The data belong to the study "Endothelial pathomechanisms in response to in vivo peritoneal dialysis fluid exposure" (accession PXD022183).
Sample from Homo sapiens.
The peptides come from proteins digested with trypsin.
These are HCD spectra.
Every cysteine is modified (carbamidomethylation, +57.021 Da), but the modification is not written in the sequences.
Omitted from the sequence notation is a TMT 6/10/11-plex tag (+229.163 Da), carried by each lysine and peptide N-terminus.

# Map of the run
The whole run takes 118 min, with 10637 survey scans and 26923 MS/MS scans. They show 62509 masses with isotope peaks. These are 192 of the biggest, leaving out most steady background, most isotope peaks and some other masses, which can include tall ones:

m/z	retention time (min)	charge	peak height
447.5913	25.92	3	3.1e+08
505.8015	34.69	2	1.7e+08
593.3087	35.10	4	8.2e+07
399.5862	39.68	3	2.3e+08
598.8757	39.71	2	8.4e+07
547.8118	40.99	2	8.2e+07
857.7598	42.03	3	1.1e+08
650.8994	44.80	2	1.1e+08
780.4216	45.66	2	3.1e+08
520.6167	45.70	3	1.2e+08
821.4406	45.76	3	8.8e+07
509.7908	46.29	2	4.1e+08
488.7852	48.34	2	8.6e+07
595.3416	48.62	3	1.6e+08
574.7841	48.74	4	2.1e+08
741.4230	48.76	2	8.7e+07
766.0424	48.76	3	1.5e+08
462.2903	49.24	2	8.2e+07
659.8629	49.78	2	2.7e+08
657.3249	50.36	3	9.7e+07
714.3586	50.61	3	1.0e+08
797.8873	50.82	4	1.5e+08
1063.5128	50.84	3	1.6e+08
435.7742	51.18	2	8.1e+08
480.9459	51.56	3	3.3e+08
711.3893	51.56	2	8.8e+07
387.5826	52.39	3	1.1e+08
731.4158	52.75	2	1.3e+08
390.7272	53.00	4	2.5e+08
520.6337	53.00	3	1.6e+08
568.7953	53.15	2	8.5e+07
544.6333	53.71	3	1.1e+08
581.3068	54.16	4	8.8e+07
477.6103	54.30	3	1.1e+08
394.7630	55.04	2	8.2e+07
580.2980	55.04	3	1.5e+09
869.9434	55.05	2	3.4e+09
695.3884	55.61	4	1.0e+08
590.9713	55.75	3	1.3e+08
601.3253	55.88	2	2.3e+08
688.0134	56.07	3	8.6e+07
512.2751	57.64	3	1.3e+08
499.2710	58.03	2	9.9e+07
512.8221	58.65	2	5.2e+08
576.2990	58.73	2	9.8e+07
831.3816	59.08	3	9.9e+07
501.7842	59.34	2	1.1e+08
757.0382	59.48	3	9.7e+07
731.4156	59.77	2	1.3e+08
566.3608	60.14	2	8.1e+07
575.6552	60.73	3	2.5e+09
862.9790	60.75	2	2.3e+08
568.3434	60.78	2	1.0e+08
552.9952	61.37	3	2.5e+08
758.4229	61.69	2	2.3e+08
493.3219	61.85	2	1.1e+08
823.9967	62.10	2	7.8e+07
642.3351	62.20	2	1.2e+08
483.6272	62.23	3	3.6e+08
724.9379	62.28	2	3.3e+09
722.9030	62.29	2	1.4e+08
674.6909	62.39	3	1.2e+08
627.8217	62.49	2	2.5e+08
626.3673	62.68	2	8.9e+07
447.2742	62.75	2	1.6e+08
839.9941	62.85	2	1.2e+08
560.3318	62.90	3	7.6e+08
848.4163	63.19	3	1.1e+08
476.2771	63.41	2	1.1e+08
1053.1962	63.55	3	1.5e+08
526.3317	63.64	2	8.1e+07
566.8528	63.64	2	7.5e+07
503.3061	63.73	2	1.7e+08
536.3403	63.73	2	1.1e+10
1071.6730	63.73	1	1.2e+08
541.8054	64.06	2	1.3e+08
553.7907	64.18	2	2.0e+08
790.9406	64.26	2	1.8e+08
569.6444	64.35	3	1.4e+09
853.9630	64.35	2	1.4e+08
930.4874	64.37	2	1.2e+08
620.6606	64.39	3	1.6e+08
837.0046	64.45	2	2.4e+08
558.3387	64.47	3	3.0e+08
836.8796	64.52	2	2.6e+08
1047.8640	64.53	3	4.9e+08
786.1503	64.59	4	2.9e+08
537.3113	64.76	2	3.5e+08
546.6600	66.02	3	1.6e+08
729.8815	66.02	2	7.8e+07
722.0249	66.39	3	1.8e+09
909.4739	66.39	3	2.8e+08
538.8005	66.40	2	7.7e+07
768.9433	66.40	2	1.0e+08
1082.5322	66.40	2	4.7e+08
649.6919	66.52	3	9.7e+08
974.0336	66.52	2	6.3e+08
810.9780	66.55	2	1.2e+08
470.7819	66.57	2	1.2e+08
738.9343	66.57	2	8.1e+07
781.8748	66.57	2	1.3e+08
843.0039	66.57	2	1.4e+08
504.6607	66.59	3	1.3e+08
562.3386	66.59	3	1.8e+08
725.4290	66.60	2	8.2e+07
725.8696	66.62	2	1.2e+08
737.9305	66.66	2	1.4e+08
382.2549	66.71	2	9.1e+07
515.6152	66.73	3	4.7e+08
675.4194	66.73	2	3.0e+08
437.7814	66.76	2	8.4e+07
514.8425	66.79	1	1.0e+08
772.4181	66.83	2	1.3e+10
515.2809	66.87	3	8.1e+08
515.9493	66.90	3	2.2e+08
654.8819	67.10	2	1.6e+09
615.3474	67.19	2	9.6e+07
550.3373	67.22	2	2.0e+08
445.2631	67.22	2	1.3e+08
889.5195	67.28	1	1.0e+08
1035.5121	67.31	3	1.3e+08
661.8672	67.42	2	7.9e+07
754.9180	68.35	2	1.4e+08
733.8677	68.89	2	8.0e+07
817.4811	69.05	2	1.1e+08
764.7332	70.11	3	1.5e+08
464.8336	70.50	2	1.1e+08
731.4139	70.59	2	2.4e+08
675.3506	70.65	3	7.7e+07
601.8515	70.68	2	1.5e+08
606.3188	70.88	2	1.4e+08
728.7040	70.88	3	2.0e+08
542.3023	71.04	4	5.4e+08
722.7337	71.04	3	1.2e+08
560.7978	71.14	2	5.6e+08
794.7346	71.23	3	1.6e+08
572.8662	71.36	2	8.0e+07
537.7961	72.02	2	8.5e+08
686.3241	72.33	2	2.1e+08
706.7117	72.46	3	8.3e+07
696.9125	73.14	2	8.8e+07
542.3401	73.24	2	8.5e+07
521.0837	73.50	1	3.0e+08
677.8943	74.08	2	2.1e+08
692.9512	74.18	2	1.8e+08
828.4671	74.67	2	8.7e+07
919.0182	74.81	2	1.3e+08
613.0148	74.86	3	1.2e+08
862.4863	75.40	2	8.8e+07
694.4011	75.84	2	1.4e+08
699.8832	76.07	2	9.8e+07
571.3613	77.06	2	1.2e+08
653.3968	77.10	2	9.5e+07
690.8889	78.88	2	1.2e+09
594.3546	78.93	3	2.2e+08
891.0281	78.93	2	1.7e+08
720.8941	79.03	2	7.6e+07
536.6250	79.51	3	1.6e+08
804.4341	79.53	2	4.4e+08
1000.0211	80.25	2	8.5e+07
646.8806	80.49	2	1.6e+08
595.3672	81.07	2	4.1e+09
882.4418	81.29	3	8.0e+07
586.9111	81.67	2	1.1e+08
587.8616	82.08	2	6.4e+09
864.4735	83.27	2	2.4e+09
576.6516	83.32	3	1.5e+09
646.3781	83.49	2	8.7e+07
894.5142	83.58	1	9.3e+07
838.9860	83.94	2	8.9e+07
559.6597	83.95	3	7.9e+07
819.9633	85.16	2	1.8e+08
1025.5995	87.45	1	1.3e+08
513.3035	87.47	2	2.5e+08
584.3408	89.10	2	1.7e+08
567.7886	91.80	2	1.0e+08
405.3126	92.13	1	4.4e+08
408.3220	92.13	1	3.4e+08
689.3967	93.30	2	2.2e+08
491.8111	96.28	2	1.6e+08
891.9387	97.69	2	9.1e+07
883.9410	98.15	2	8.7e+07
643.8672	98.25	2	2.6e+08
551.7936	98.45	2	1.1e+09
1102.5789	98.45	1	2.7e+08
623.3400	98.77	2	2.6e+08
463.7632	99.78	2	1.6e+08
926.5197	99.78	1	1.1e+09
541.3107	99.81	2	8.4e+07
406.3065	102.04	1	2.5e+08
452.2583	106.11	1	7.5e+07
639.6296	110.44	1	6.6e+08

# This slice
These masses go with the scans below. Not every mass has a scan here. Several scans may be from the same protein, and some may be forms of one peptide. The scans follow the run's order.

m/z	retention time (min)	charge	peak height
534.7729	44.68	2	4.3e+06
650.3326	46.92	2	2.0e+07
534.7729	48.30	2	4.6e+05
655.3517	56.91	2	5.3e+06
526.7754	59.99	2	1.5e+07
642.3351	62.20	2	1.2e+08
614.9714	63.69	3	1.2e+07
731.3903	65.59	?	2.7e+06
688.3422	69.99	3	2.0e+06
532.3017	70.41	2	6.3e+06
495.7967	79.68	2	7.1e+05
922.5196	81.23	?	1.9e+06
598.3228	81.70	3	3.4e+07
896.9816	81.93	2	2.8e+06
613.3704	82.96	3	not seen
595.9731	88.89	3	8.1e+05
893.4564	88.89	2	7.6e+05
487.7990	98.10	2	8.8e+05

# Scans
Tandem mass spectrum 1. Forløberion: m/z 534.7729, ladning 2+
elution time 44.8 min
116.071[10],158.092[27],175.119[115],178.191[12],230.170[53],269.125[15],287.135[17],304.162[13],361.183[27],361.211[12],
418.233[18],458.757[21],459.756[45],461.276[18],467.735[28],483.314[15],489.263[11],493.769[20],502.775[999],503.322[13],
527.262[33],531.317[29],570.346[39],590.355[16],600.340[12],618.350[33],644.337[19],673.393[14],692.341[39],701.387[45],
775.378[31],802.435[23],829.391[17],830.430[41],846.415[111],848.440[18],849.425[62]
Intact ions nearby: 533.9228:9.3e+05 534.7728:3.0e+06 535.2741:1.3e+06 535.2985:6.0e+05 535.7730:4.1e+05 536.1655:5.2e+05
Proposed peptide: MGLSM(ox)ER
Match probability: 90%
Other possibilities: nothing close
Fragment ions: 502.775 -> parent-CH4SO++ | 175.119 -> y1+ | 230.170 -> intact tag | 701.387 -> b5-CH4SO+ | 830.430 -> b6-CH4SO+ | 618.350 -> b4+ | 531.317 -> b3+ | 158.092 -> y1-NH3+ | 644.337 -> y6-CH4SO+ | 418.233 -> b2+ | 287.135 -> y2-NH3+ | 590.355 -> a4+ | 503.322 -> a3+ | 304.162 -> y2+ | 361.211 -> b1+ | 600.340 -> b4-H2O+

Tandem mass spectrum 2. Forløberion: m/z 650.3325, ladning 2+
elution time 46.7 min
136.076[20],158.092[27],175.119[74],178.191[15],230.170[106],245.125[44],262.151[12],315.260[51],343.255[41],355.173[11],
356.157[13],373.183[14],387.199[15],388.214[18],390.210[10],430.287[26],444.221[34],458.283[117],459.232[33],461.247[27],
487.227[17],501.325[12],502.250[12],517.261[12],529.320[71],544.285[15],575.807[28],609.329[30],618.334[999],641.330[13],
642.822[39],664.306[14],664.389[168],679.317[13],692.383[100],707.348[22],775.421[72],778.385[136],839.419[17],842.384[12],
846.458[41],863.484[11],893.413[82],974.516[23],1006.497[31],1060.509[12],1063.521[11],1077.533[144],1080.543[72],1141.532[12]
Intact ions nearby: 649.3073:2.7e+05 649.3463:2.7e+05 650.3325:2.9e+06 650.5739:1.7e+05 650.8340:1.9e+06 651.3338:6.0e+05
Proposed peptide: IDAYM(ox)AQSR
Match probability: 99%
Other possibilities: nothing close
Fragment ions: 618.334 -> parent-CH4SO++ | 664.389 -> a4+ | 778.385 -> y7-CH4SO+ | 458.283 -> b2+ | 230.170 -> intact tag | 692.383 -> b4+ | 893.413 -> y8-CH4SO+ | 175.119 -> y1+ | 775.421 -> b5-CH4SO+ | 529.320 -> b3+ | 315.260 -> a1+ | 245.125 -> y2-NH3+ | 343.255 -> b1+ | 846.458 -> b6-CH4SO+ | 444.221 -> y4-NH3+ | 158.092 -> y1-NH3+ | 461.247 -> y4+ | 430.287 -> a2+ | 974.516 -> b7-CH4SO+ | 707.348 -> y6-CH4SO+ | 136.076 -> imm Y | 839.419 -> b5+ | 544.285 -> y5-CH4SO+ | 373.183 -> y3-NH3+ | 641.330 -> parent-H2O++ | 262.151 -> y2+ | 501.325 -> a3+ | 842.384 -> y7+ | 390.210 -> y3+

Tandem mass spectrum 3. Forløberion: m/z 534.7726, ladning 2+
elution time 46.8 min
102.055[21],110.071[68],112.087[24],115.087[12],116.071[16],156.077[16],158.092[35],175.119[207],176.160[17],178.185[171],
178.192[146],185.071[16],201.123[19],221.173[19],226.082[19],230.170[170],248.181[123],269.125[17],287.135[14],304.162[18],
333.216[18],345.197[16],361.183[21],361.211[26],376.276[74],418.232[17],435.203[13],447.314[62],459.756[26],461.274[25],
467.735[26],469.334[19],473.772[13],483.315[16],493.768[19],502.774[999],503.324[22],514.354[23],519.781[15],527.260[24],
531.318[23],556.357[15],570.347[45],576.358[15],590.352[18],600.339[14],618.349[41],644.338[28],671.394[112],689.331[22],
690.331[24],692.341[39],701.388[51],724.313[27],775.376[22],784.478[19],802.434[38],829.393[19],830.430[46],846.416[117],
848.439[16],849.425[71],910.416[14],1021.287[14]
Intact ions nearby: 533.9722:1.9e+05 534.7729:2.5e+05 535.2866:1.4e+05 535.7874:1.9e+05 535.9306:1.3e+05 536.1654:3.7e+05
The same precursor as scan 1, but 2 min later. Recurring here: scan 1's b1+, b2+, b3+, b4+, y1+ and y2+.
Proposed peptide: MGLSM(ox)ER
Match probability: 90%
Other possibilities: nothing close
Fragment ions: 502.774 -> parent-CH4SO++ | 175.119 -> y1+ | 230.170 -> intact tag | 701.388 -> b5-CH4SO+ | 830.430 -> b6-CH4SO+ | 618.349 -> b4+ | 158.092 -> y1-NH3+ | 644.338 -> y6-CH4SO+ | 361.211 -> b1+ | 112.087 -> imm R-NH3 | 531.318 -> b3+ | 503.324 -> a3+ | 102.055 -> imm E | 590.352 -> a4+ | 304.162 -> y2+ | 333.216 -> a1+ | 418.232 -> b2+ | 287.135 -> y2-NH3+ | 600.339 -> b4-H2O+

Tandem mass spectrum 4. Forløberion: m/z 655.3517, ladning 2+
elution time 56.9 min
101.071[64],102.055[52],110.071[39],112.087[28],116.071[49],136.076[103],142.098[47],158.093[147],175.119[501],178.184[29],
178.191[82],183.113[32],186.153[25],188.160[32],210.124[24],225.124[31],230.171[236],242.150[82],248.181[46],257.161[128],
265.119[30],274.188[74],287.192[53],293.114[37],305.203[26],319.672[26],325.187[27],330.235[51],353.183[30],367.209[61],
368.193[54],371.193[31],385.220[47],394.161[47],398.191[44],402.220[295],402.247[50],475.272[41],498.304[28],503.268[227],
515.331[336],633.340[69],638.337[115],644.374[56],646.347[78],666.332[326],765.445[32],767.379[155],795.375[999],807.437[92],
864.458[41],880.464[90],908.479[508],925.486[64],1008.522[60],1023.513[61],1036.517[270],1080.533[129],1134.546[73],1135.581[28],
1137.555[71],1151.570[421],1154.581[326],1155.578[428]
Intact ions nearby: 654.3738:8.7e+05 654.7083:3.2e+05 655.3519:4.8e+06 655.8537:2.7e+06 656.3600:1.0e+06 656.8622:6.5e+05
Proposed peptide: GDTYELQVR
Match probability: 99%
Other possibilities: nothing close
Fragment ions: 795.375 -> b5+ | 908.479 -> y7+ | 175.119 -> y1+ | 515.331 -> y4+ | 666.332 -> b4+ | 402.220 -> b2+ | 1036.517 -> b7+ | 230.171 -> intact tag | 503.268 -> b3+ | 767.379 -> a5+ | 158.093 -> y1-NH3+ | 257.161 -> y2-NH3+ | 638.337 -> a4+ | 136.076 -> imm Y | 807.437 -> y6+ | 242.150 -> int. LQ | 646.347 -> parent-H2O++ | 274.188 -> y2+ | 101.071 -> imm Q | 1023.513 -> y8+ | 1008.522 -> a7+ | 644.374 -> y5+ | 287.192 -> b1+ | 102.055 -> imm E | 402.247 -> y3+ | 394.161 -> int. TYE | 385.220 -> y3-NH3+ | 475.272 -> a3+ | 293.114 -> int. YE | 371.193 -> int. ELQ | 353.183 -> int. ELQ-H2O | 265.119 -> int. TY | 1135.581 -> b8+ | 498.304 -> y4-NH3+ | 112.087 -> imm R-NH3

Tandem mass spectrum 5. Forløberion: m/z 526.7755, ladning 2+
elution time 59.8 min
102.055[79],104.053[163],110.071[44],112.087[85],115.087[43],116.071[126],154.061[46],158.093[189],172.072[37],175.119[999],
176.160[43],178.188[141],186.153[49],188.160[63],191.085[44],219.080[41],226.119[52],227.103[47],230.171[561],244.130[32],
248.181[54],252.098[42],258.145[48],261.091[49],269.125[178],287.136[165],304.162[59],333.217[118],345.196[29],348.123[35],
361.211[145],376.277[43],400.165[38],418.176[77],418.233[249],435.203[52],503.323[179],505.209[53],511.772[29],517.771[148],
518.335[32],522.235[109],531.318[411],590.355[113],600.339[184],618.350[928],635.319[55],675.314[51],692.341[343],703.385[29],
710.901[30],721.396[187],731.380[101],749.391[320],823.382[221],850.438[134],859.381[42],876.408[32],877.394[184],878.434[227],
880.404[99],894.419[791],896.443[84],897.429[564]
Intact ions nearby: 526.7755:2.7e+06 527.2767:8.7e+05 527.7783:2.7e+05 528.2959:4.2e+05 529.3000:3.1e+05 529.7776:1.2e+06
Relative to scan 3, this peptide measures about 15.99 Da lighter. Recurring here: that scan's b1+, b2+, b3+, b4+, y1+ and y2+.
Proposed peptide: MGLSMER
Match probability: 99%
Other possibilities: nothing close
Fragment ions: 175.119 -> y1+ | 618.350 -> b4+ | 230.171 -> intact tag | 531.318 -> b3+ | 692.341 -> y6+ | 749.391 -> b5+ | 418.233 -> b2+ | 878.434 -> b6+ | 158.093 -> y1-NH3+ | 721.396 -> a5+ | 600.339 -> b4-H2O+ | 503.323 -> a3+ | 287.136 -> y2-NH3+ | 104.053 -> imm M | 517.771 -> parent-H2O++ | 361.211 -> b1+ | 850.438 -> a6+ | 333.217 -> a1+ | 590.355 -> a4+ | 522.235 -> y4+ | 731.380 -> b5-H2O+ | 112.087 -> imm R-NH3 | 102.055 -> imm E | 418.176 -> y3-NH3+ | 304.162 -> y2+ | 635.319 -> y5+ | 505.209 -> y4-NH3+ | 435.203 -> y3+ | 675.314 -> y6-NH3+ | 261.091 -> int. ME | 258.145 -> int. GLS | 191.085 -> int. SM-CO | 219.080 -> int. SM | 348.123 -> int. SME

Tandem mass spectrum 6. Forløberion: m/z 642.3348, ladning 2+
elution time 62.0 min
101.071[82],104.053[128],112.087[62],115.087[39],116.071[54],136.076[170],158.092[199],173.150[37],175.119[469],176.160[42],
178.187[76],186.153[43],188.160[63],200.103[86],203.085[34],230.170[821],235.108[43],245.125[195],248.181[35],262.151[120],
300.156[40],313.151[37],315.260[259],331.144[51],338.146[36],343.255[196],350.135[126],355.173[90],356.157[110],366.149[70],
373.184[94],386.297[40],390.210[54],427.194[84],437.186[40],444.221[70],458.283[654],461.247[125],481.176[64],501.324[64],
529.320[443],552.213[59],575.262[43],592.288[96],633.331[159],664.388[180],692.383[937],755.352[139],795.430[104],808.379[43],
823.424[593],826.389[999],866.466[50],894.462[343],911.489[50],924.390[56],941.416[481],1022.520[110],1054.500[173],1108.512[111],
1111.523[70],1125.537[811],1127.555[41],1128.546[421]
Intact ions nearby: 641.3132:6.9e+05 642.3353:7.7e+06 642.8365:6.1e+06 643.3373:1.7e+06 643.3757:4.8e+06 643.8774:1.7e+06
Relative to scan 2, this peptide measures about 16.00 Da lighter. Shared peaks include that scan's b1+, b2+, b3+, b4+, y1+, y2+, y3+ and y4+. Moved by the same mass: scan 2's b5+ to 823.424, y7+ to 826.389.
Proposed peptide: IDAYMAQSR
Match probability: 99%
Other possibilities: nothing close
Fragment ions: 826.389 -> y7+ | 692.383 -> b4+ | 230.170 -> intact tag | 458.283 -> b2+ | 823.424 -> b5+ | 941.416 -> y8+ | 175.119 -> y1+ | 529.320 -> b3+ | 894.462 -> b6+ | 315.260 -> a1+ | 158.092 -> y1-NH3+ | 343.255 -> b1+ | 245.125 -> y2-NH3+ | 664.388 -> a4+ | 136.076 -> imm Y | 633.331 -> parent-H2O++ | 755.352 -> y6+ | 104.053 -> imm M | 350.135 -> int. DAY | 461.247 -> y4+ | 262.151 -> y2+ | 1022.520 -> b7+ | 795.430 -> a5+ | 592.288 -> y5+ | 373.184 -> y3-NH3+ | 200.103 -> int. AQ | 101.071 -> imm Q | 366.149 -> int. AYM | 444.221 -> y4-NH3+ | 501.324 -> a3+ | 481.176 -> int. DAYM | 112.087 -> imm R-NH3 | 924.390 -> y8-NH3+ | 390.210 -> y3+ | 331.144 -> int. MAQ | 866.466 -> a6+ | 575.262 -> y5-NH3+ | 808.379 -> y7-H2O+ | 235.108 -> int. AY | 437.186 -> int. AYMA | 203.085 -> int. MA

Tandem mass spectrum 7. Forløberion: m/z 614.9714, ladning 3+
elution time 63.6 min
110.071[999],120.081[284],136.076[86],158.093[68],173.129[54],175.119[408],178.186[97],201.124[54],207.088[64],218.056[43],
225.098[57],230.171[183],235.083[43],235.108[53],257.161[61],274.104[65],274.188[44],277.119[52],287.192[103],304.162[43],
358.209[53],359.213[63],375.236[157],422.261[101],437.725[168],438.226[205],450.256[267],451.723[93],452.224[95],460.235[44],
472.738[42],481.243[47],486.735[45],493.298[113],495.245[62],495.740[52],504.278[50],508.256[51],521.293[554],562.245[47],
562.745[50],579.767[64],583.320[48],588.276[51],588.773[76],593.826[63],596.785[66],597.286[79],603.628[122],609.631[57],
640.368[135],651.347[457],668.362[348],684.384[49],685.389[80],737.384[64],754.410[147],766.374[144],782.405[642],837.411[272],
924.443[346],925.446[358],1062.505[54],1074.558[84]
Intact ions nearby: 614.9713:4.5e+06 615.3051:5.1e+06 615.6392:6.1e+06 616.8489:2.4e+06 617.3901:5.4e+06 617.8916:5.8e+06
Proposed peptide: GYAFNHSADFETVR
Match probability: 99%
Other possibilities: nothing close
Fragment ions: 110.071 -> imm H | 782.405 -> b5+ | 521.293 -> b3+ | 651.347 -> y5+ | 175.119 -> y1+ | 925.446 -> y8+ isotope | 668.362 -> b4+ | 924.443 -> y8+ | 120.081 -> imm F | 837.411 -> y7+ | 450.256 -> b2+ | 230.171 -> intact tag | 375.236 -> y3+ | 754.410 -> a5+ | 766.374 -> y6+ | 640.368 -> a4+ | 493.298 -> a3+ | 287.192 -> b1+ | 422.261 -> a2+ | 452.224 -> b6-NH3++ isotope | 451.723 -> b6-NH3++ | 136.076 -> imm Y | 597.286 -> b9++ isotope | 158.093 -> y1-NH3+ | 596.785 -> b9++ | 274.104 -> int. SAD | 207.088 -> int. HS-H2O | 579.767 -> y10-NH3++ | 257.161 -> y2-NH3+ | 225.098 -> int. HS | 201.124 -> int. TV | 173.129 -> int. TV-CO | 358.209 -> y3-NH3+ | 235.108 -> int. YA | 277.119 -> int. FE | 588.276 -> y10++ | 504.278 -> y4+ | 460.235 -> b6++ | 274.188 -> y2+

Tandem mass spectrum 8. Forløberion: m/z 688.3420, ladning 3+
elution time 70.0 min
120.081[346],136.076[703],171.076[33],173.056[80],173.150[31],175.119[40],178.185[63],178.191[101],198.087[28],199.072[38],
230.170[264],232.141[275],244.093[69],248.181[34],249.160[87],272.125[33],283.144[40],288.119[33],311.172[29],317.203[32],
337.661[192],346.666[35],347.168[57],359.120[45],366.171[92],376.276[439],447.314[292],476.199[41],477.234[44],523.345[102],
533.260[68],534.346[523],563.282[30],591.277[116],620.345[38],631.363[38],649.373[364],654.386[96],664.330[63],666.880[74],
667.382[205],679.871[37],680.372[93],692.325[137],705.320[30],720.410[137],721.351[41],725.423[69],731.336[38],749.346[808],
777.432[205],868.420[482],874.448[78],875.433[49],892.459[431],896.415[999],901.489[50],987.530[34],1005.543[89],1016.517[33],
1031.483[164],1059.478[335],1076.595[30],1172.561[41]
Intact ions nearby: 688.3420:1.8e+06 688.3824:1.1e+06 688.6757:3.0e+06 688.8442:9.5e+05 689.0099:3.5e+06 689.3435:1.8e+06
Proposed peptide: SCNTGFYLNGADSAK
Match probability: 90%
Other possibilities: nothing close
Fragment ions: 896.415 -> b6+ | 749.346 -> b5+ | 136.076 -> imm Y | 534.346 -> y3+ | 868.420 -> a6+ | 376.276 -> y1+ | 649.373 -> y4+ | 120.081 -> imm F | 1059.478 -> b7+ | 447.314 -> y2+ | 230.170 -> intact tag | 777.432 -> y6+ | 1031.483 -> a7+ | 692.325 -> b4+ | 720.410 -> y5+ | 591.277 -> b3+ | 874.448 -> y7-NH3+ | 244.093 -> int. GAD | 664.330 -> a4+ | 477.234 -> b2+ | 1172.561 -> b8+ | 721.351 -> a5+ | 631.363 -> y4-H2O+ | 731.336 -> b5-H2O+ | 987.530 -> y8-NH3+ | 317.203 -> b1+ | 563.282 -> a3+

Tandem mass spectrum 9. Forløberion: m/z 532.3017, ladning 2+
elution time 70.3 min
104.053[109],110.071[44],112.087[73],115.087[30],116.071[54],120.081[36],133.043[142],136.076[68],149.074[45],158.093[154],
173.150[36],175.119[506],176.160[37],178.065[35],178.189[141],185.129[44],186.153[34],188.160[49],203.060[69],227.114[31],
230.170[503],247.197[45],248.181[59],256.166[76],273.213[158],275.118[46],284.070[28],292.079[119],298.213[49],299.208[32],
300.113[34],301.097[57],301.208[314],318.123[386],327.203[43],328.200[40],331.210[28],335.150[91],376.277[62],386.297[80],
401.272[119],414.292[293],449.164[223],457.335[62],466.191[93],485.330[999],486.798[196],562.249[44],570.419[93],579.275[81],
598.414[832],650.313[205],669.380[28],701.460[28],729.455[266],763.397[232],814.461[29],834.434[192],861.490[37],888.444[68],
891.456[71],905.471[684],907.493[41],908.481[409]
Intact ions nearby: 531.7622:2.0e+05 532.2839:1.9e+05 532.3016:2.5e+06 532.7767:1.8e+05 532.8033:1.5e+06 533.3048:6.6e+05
Proposed peptide: ALAIMCR
Match probability: 99%
Other possibilities: nothing close
Fragment ions: 485.330 -> b3+ | 598.414 -> b4+ | 175.119 -> y1+ | 230.170 -> intact tag | 318.123 -> y2-NH3+ | 301.208 -> b1+ | 414.292 -> b2+ | 729.455 -> b5+ | 763.397 -> y6+ | 449.164 -> y3-NH3+ | 650.313 -> y5+ | 273.213 -> a1+ | 158.093 -> y1-NH3+ | 133.043 -> imm C(cam) | 292.079 -> int. MC | 104.053 -> imm M | 570.419 -> a4+ | 466.191 -> y3+ | 335.150 -> y2+ | 579.275 -> y4+ | 386.297 -> a2+ | 112.087 -> imm R-NH3 | 457.335 -> a3+ | 298.213 -> int. LAI | 562.249 -> y4-NH3+ | 185.129 -> int. LA | 701.460 -> a5+

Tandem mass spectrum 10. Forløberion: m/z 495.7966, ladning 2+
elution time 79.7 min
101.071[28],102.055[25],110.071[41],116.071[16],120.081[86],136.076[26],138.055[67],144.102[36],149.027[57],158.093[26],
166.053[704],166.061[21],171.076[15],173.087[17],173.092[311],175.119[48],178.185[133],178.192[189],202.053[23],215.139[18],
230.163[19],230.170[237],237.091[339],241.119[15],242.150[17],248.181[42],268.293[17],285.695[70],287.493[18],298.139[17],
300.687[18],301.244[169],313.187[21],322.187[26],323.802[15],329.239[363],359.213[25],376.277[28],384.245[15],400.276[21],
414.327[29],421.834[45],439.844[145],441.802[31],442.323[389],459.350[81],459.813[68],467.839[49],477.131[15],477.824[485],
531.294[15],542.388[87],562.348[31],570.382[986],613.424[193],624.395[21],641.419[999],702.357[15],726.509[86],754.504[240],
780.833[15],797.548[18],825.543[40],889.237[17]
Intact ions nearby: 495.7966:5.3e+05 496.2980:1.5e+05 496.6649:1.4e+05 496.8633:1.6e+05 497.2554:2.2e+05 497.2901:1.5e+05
Proposed peptide: VIQALAM(ox)
Match probability: 50%
Other possibilities: VLQAIAM(ox) [50%]
The I/L forms fit the peaks equally well.
Fragment ions (first sequence): 641.419 -> b4+ | 570.382 -> b3+ | 166.053 -> y1+ | 442.323 -> b2+ | 329.239 -> b1+ | 237.091 -> y2+ | 173.092 -> y2-CH4SO+ | 754.504 -> b5+ | 230.170 -> intact tag | 613.424 -> a4+ | 301.244 -> a1+ | 542.388 -> a3+ | 726.509 -> a5+ | 825.543 -> b6+ | 414.327 -> a2+ | 101.071 -> imm Q | 102.055 -> y1-CH4SO+ | 624.395 -> b4-NH3+ | 313.187 -> int. IQA | 797.548 -> a6+ | 242.150 -> int. IQ

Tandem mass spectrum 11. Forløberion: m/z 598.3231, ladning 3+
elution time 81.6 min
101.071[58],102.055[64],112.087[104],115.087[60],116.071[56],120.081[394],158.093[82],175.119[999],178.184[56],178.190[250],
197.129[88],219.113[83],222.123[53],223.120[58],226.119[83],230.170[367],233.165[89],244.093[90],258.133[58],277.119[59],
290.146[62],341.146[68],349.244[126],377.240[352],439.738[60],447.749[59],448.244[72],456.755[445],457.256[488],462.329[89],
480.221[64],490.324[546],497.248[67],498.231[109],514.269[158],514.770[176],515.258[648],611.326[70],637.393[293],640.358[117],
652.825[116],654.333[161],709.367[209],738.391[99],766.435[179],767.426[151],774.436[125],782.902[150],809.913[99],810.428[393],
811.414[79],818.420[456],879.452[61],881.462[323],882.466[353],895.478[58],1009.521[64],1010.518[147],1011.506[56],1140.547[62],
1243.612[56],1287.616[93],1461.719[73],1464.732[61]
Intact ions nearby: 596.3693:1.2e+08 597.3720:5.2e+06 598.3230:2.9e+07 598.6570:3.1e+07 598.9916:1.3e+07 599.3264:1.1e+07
Proposed peptide: FIFEDQIRPQDR
Match probability: 99%
Other possibilities: nothing close
Fragment ions: 175.119 -> y1+ | 515.258 -> y4+ | 490.324 -> b2+ | 457.256 -> y7++ isotope | 456.755 -> y7++ | 120.081 -> imm F | 230.170 -> intact tag | 882.466 -> b5+ isotope | 377.240 -> b1+ | 881.462 -> b5+ | 637.393 -> b3+ | 766.435 -> b4+ | 514.770 -> y8++ isotope | 654.333 -> y5-NH3+ | 514.269 -> y8++ | 349.244 -> a1+ | 498.231 -> y4-NH3+ | 112.087 -> imm R-NH3 | 244.093 -> int. DQ | 462.329 -> a2+ | 226.119 -> int. PQ | 158.093 -> y1-NH3+ | 448.244 -> y7-NH3++ | 341.146 -> int. PQD | 497.248 -> y4-H2O+ | 102.055 -> imm E | 1009.521 -> b6+ | 290.146 -> y2+ | 277.119 -> int. FE | 447.749 -> y7-H2O++ | 258.133 -> y4++ | 895.478 -> y7-NH3+ | 101.071 -> imm Q

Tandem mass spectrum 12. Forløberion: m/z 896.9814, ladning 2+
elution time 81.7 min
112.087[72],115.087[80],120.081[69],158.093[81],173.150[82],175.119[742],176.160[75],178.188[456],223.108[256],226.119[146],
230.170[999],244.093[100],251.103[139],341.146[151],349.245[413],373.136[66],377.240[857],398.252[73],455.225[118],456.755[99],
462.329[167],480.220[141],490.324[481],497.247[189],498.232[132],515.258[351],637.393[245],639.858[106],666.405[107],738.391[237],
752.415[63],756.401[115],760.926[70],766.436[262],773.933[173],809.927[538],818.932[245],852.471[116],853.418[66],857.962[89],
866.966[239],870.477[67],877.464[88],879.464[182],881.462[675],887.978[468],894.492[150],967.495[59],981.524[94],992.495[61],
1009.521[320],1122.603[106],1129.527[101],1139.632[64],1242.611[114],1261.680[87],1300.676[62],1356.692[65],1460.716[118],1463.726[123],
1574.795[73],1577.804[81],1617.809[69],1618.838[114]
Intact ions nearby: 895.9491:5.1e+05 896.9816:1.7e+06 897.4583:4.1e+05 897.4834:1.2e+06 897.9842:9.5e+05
The same neutral mass as scan 11, at another charge and at about the same time. Shared peaks include that scan's b2+, b3+, b4+, b5+, b6+, y1+, y4+ and y7++.
Proposed peptide: FIFEDQIRPQDR
Match probability: 99%
Other possibilities: nothing close
Fragment ions: 230.170 -> intact tag | 377.240 -> b1+ | 175.119 -> y1+ | 881.462 -> b5+ | 809.927 -> b11++ | 490.324 -> b2+ | 887.978 -> parent-H2O++ | 349.245 -> a1+ | 515.258 -> y4+ | 1009.521 -> b6+ | 766.436 -> b4+ | 637.393 -> b3+ | 497.247 -> y4-H2O+ | 462.329 -> a2+ | 341.146 -> int. PQD | 894.492 -> y7-H2O+ | 226.119 -> int. PQ | 498.232 -> y4-NH3+ | 1618.838 -> b11+ | 639.858 -> b8++ | 1122.603 -> b7+ | 244.093 -> int. DQ | 456.755 -> y7++ | 981.524 -> a6+ | 1261.680 -> b8-NH3+ | 158.093 -> y1-NH3+ | 398.252 -> int. QIR | 112.087 -> imm R-NH3 | 120.081 -> imm F | 373.136 -> int. EDQ | 752.415 -> b10++ | 992.495 -> b6-NH3+

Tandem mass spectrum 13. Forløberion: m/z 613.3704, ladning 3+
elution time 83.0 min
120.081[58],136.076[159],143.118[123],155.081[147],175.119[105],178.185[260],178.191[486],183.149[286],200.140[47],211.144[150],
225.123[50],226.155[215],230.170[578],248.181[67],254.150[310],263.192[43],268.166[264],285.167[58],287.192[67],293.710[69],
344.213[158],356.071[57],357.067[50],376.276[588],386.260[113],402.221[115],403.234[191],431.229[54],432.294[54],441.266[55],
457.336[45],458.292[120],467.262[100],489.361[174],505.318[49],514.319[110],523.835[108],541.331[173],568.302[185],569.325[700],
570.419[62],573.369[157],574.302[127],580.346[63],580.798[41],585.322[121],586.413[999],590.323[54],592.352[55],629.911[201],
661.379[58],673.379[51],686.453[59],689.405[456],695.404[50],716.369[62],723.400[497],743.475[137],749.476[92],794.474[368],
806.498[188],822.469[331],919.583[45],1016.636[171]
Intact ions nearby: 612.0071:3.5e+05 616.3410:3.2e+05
Proposed peptide: GGPQPGVPLGYPIK
Match probability: 99%
Other possibilities: nothing close
Fragment ions: 586.413 -> y3+ | 569.325 -> b4+ | 376.276 -> y1+ | 230.170 -> intact tag | 723.400 -> b6+ | 794.474 -> a7+ | 822.469 -> b7+ | 254.150 -> int. PGV | 268.166 -> int. PLG | 806.498 -> y5+ | 489.361 -> y2+ | 541.331 -> a4+ | 1016.636 -> y7+ | 136.076 -> imm Y | 344.213 -> b2+ | 749.476 -> y4+ | 293.710 -> y3++ | 287.192 -> b1+ | 441.266 -> b3+ | 431.229 -> int. PLGY | 695.404 -> a6+ | 919.583 -> y6+

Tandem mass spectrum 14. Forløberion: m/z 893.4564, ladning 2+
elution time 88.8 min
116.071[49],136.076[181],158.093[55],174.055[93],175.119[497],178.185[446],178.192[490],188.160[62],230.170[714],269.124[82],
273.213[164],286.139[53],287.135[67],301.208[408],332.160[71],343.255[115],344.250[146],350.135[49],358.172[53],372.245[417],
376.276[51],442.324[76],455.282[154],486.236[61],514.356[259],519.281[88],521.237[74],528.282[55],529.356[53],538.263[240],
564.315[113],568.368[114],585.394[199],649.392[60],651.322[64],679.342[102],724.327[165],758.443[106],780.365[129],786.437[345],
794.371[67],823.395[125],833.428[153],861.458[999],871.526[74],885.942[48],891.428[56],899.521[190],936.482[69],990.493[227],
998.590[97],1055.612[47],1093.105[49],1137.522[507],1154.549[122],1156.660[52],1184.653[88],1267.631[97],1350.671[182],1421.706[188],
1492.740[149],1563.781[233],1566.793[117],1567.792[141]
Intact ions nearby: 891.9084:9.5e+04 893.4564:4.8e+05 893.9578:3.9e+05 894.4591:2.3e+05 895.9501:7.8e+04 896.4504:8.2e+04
Proposed peptide: AAM(ox)IW(diox)IVGEYAER
Match probability: 90%
Other possibilities: nothing close
Fragment ions: 861.458 -> parent-CH4SO++ | 230.170 -> intact tag | 1137.522 -> y9-NH3+ | 175.119 -> y1+ | 372.245 -> b2+ | 301.208 -> b1+ | 786.437 -> b5-CH4SO+ | 538.263 -> y4+ | 899.521 -> b6-CH4SO+ | 1421.706 -> y12-CH4SO+ | 1350.671 -> y11-CH4SO+ | 136.076 -> imm Y | 724.327 -> y6+ | 273.213 -> a1+ | 455.282 -> b3-CH4SO+ | 344.250 -> a2+ | 823.395 -> y7+ | 1154.549 -> y9+ | 568.368 -> b4-CH4SO+ | 1267.631 -> y10+ | 998.590 -> b7-CH4SO+ | 1184.653 -> b9-CH4SO+ | 519.281 -> b3+ | 521.237 -> y4-NH3+ | 936.482 -> y8+ | 287.135 -> y2-NH3+ | 158.093 -> y1-NH3+ | 358.172 -> y3-NH3+ | 286.139 -> int. VGE | 350.135 -> int. GEY | 1055.612 -> b8-CH4SO+

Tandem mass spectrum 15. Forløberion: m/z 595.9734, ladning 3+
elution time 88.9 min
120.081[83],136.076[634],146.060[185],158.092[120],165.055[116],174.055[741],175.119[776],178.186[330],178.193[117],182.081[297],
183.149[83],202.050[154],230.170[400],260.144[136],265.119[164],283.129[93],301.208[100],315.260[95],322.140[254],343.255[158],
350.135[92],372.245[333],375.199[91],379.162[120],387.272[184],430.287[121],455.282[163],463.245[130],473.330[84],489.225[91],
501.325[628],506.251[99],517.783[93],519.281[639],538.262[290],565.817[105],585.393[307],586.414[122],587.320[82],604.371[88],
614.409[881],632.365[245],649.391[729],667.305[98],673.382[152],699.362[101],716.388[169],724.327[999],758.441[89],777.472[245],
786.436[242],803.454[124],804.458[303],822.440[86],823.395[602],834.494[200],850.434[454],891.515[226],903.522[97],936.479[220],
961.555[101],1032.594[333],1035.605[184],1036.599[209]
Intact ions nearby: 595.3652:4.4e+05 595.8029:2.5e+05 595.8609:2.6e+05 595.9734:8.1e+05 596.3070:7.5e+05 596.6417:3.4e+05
Same neutral mass as scan 14, in a different charge state and at about the same time. Shared peaks include that scan's b1+, b2+, b3+, y1+, y4+, y6+, y7+ and y8+.
Proposed peptide: AAM(ox)IW(diox)IVGEYAER
Match probability: 90%
Other possibilities: nothing close
Fragment ions: 724.327 -> y6+ | 175.119 -> y1+ | 519.281 -> b3+ | 136.076 -> imm Y | 823.395 -> y7+ | 850.434 -> b5+ | 230.170 -> intact tag | 372.245 -> b2+ | 538.262 -> y4+ | 632.365 -> b4+ | 786.436 -> b5-CH4SO+ | 936.479 -> y8+ | 455.282 -> b3-CH4SO+ | 158.092 -> y1-NH3+ | 301.208 -> b1+ | 667.305 -> y5+ | 350.135 -> int. GEY | 375.199 -> y3+ | 604.371 -> a4+ | 822.440 -> a5+

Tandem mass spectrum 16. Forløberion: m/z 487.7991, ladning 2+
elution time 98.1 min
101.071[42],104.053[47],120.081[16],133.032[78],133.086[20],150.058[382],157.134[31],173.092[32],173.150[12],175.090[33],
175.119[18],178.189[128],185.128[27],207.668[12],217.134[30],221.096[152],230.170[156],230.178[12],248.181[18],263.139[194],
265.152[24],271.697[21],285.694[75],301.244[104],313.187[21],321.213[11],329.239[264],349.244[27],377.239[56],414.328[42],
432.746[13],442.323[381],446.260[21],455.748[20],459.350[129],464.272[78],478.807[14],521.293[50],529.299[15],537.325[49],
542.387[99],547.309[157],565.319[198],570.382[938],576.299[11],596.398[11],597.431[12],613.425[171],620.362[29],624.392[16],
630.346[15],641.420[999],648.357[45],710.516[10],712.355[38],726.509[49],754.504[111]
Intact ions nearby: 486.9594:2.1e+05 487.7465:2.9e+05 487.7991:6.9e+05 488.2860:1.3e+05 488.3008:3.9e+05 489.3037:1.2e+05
Proposed peptide: VIQALAM
Match probability: 50%
Other possibilities: VLQAIAM [50%]
The I/L forms fit the peaks equally well.
Fragment ions (first sequence): 641.420 -> b4+ | 570.382 -> b3+ | 150.058 -> y1+ | 442.323 -> b2+ | 329.239 -> b1+ | 613.425 -> a4+ | 230.170 -> intact tag | 221.096 -> y2+ | 754.504 -> b5+ | 301.244 -> a1+ | 542.387 -> a3+ | 726.509 -> a5+ | 104.053 -> imm M | 101.071 -> imm Q | 414.328 -> a2+ | 157.134 -> int. AL-CO | 185.128 -> int. AL | 313.187 -> int. IQA | 624.392 -> b4-NH3+

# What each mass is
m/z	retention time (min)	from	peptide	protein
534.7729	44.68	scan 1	MGLSM(ox)ER	HNRNPM
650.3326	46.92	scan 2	IDAYM(ox)AQSR	SLC4A1
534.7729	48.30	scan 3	MGLSM(ox)ER	HNRNPM
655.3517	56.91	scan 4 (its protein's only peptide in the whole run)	GDTYELQVR	MAGT1 (rests on one peptide)
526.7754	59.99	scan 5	MGLSMER	HNRNPM
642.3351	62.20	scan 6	IDAYMAQSR	SLC4A1
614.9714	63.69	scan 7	GYAFNHSADFETVR	ACTR2
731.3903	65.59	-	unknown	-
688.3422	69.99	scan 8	SCNTGFYLNGADSAK	APOH
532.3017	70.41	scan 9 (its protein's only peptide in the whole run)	ALAIMCR	PUF60 (rests on one peptide)
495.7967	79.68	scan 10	VIQALAM(ox) (I or L uncertain)	LRPPRC (or a close relative)
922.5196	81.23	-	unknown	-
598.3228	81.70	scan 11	FIFEDQIRPQDR	SLC4A1
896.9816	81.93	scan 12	FIFEDQIRPQDR	SLC4A1
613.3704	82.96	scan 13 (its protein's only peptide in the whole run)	GGPQPGVPLGYPIK	ELN (rests on one peptide)
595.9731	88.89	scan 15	AAM(ox)IW(diox)IVGEYAER	AP1B1 (or a close relative)
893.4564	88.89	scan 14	AAM(ox)IW(diox)IVGEYAER	AP1B1 (or a close relative)
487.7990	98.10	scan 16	VIQALAM (I or L uncertain)	LRPPRC (or a close relative)

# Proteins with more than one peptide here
- Scans 2, 6, 11 and 12: 2 peptides of Band 3 anion transport protein (SLC4A1, P02730). These scans cover residues 139-150 and 296-304 of its 911 residues.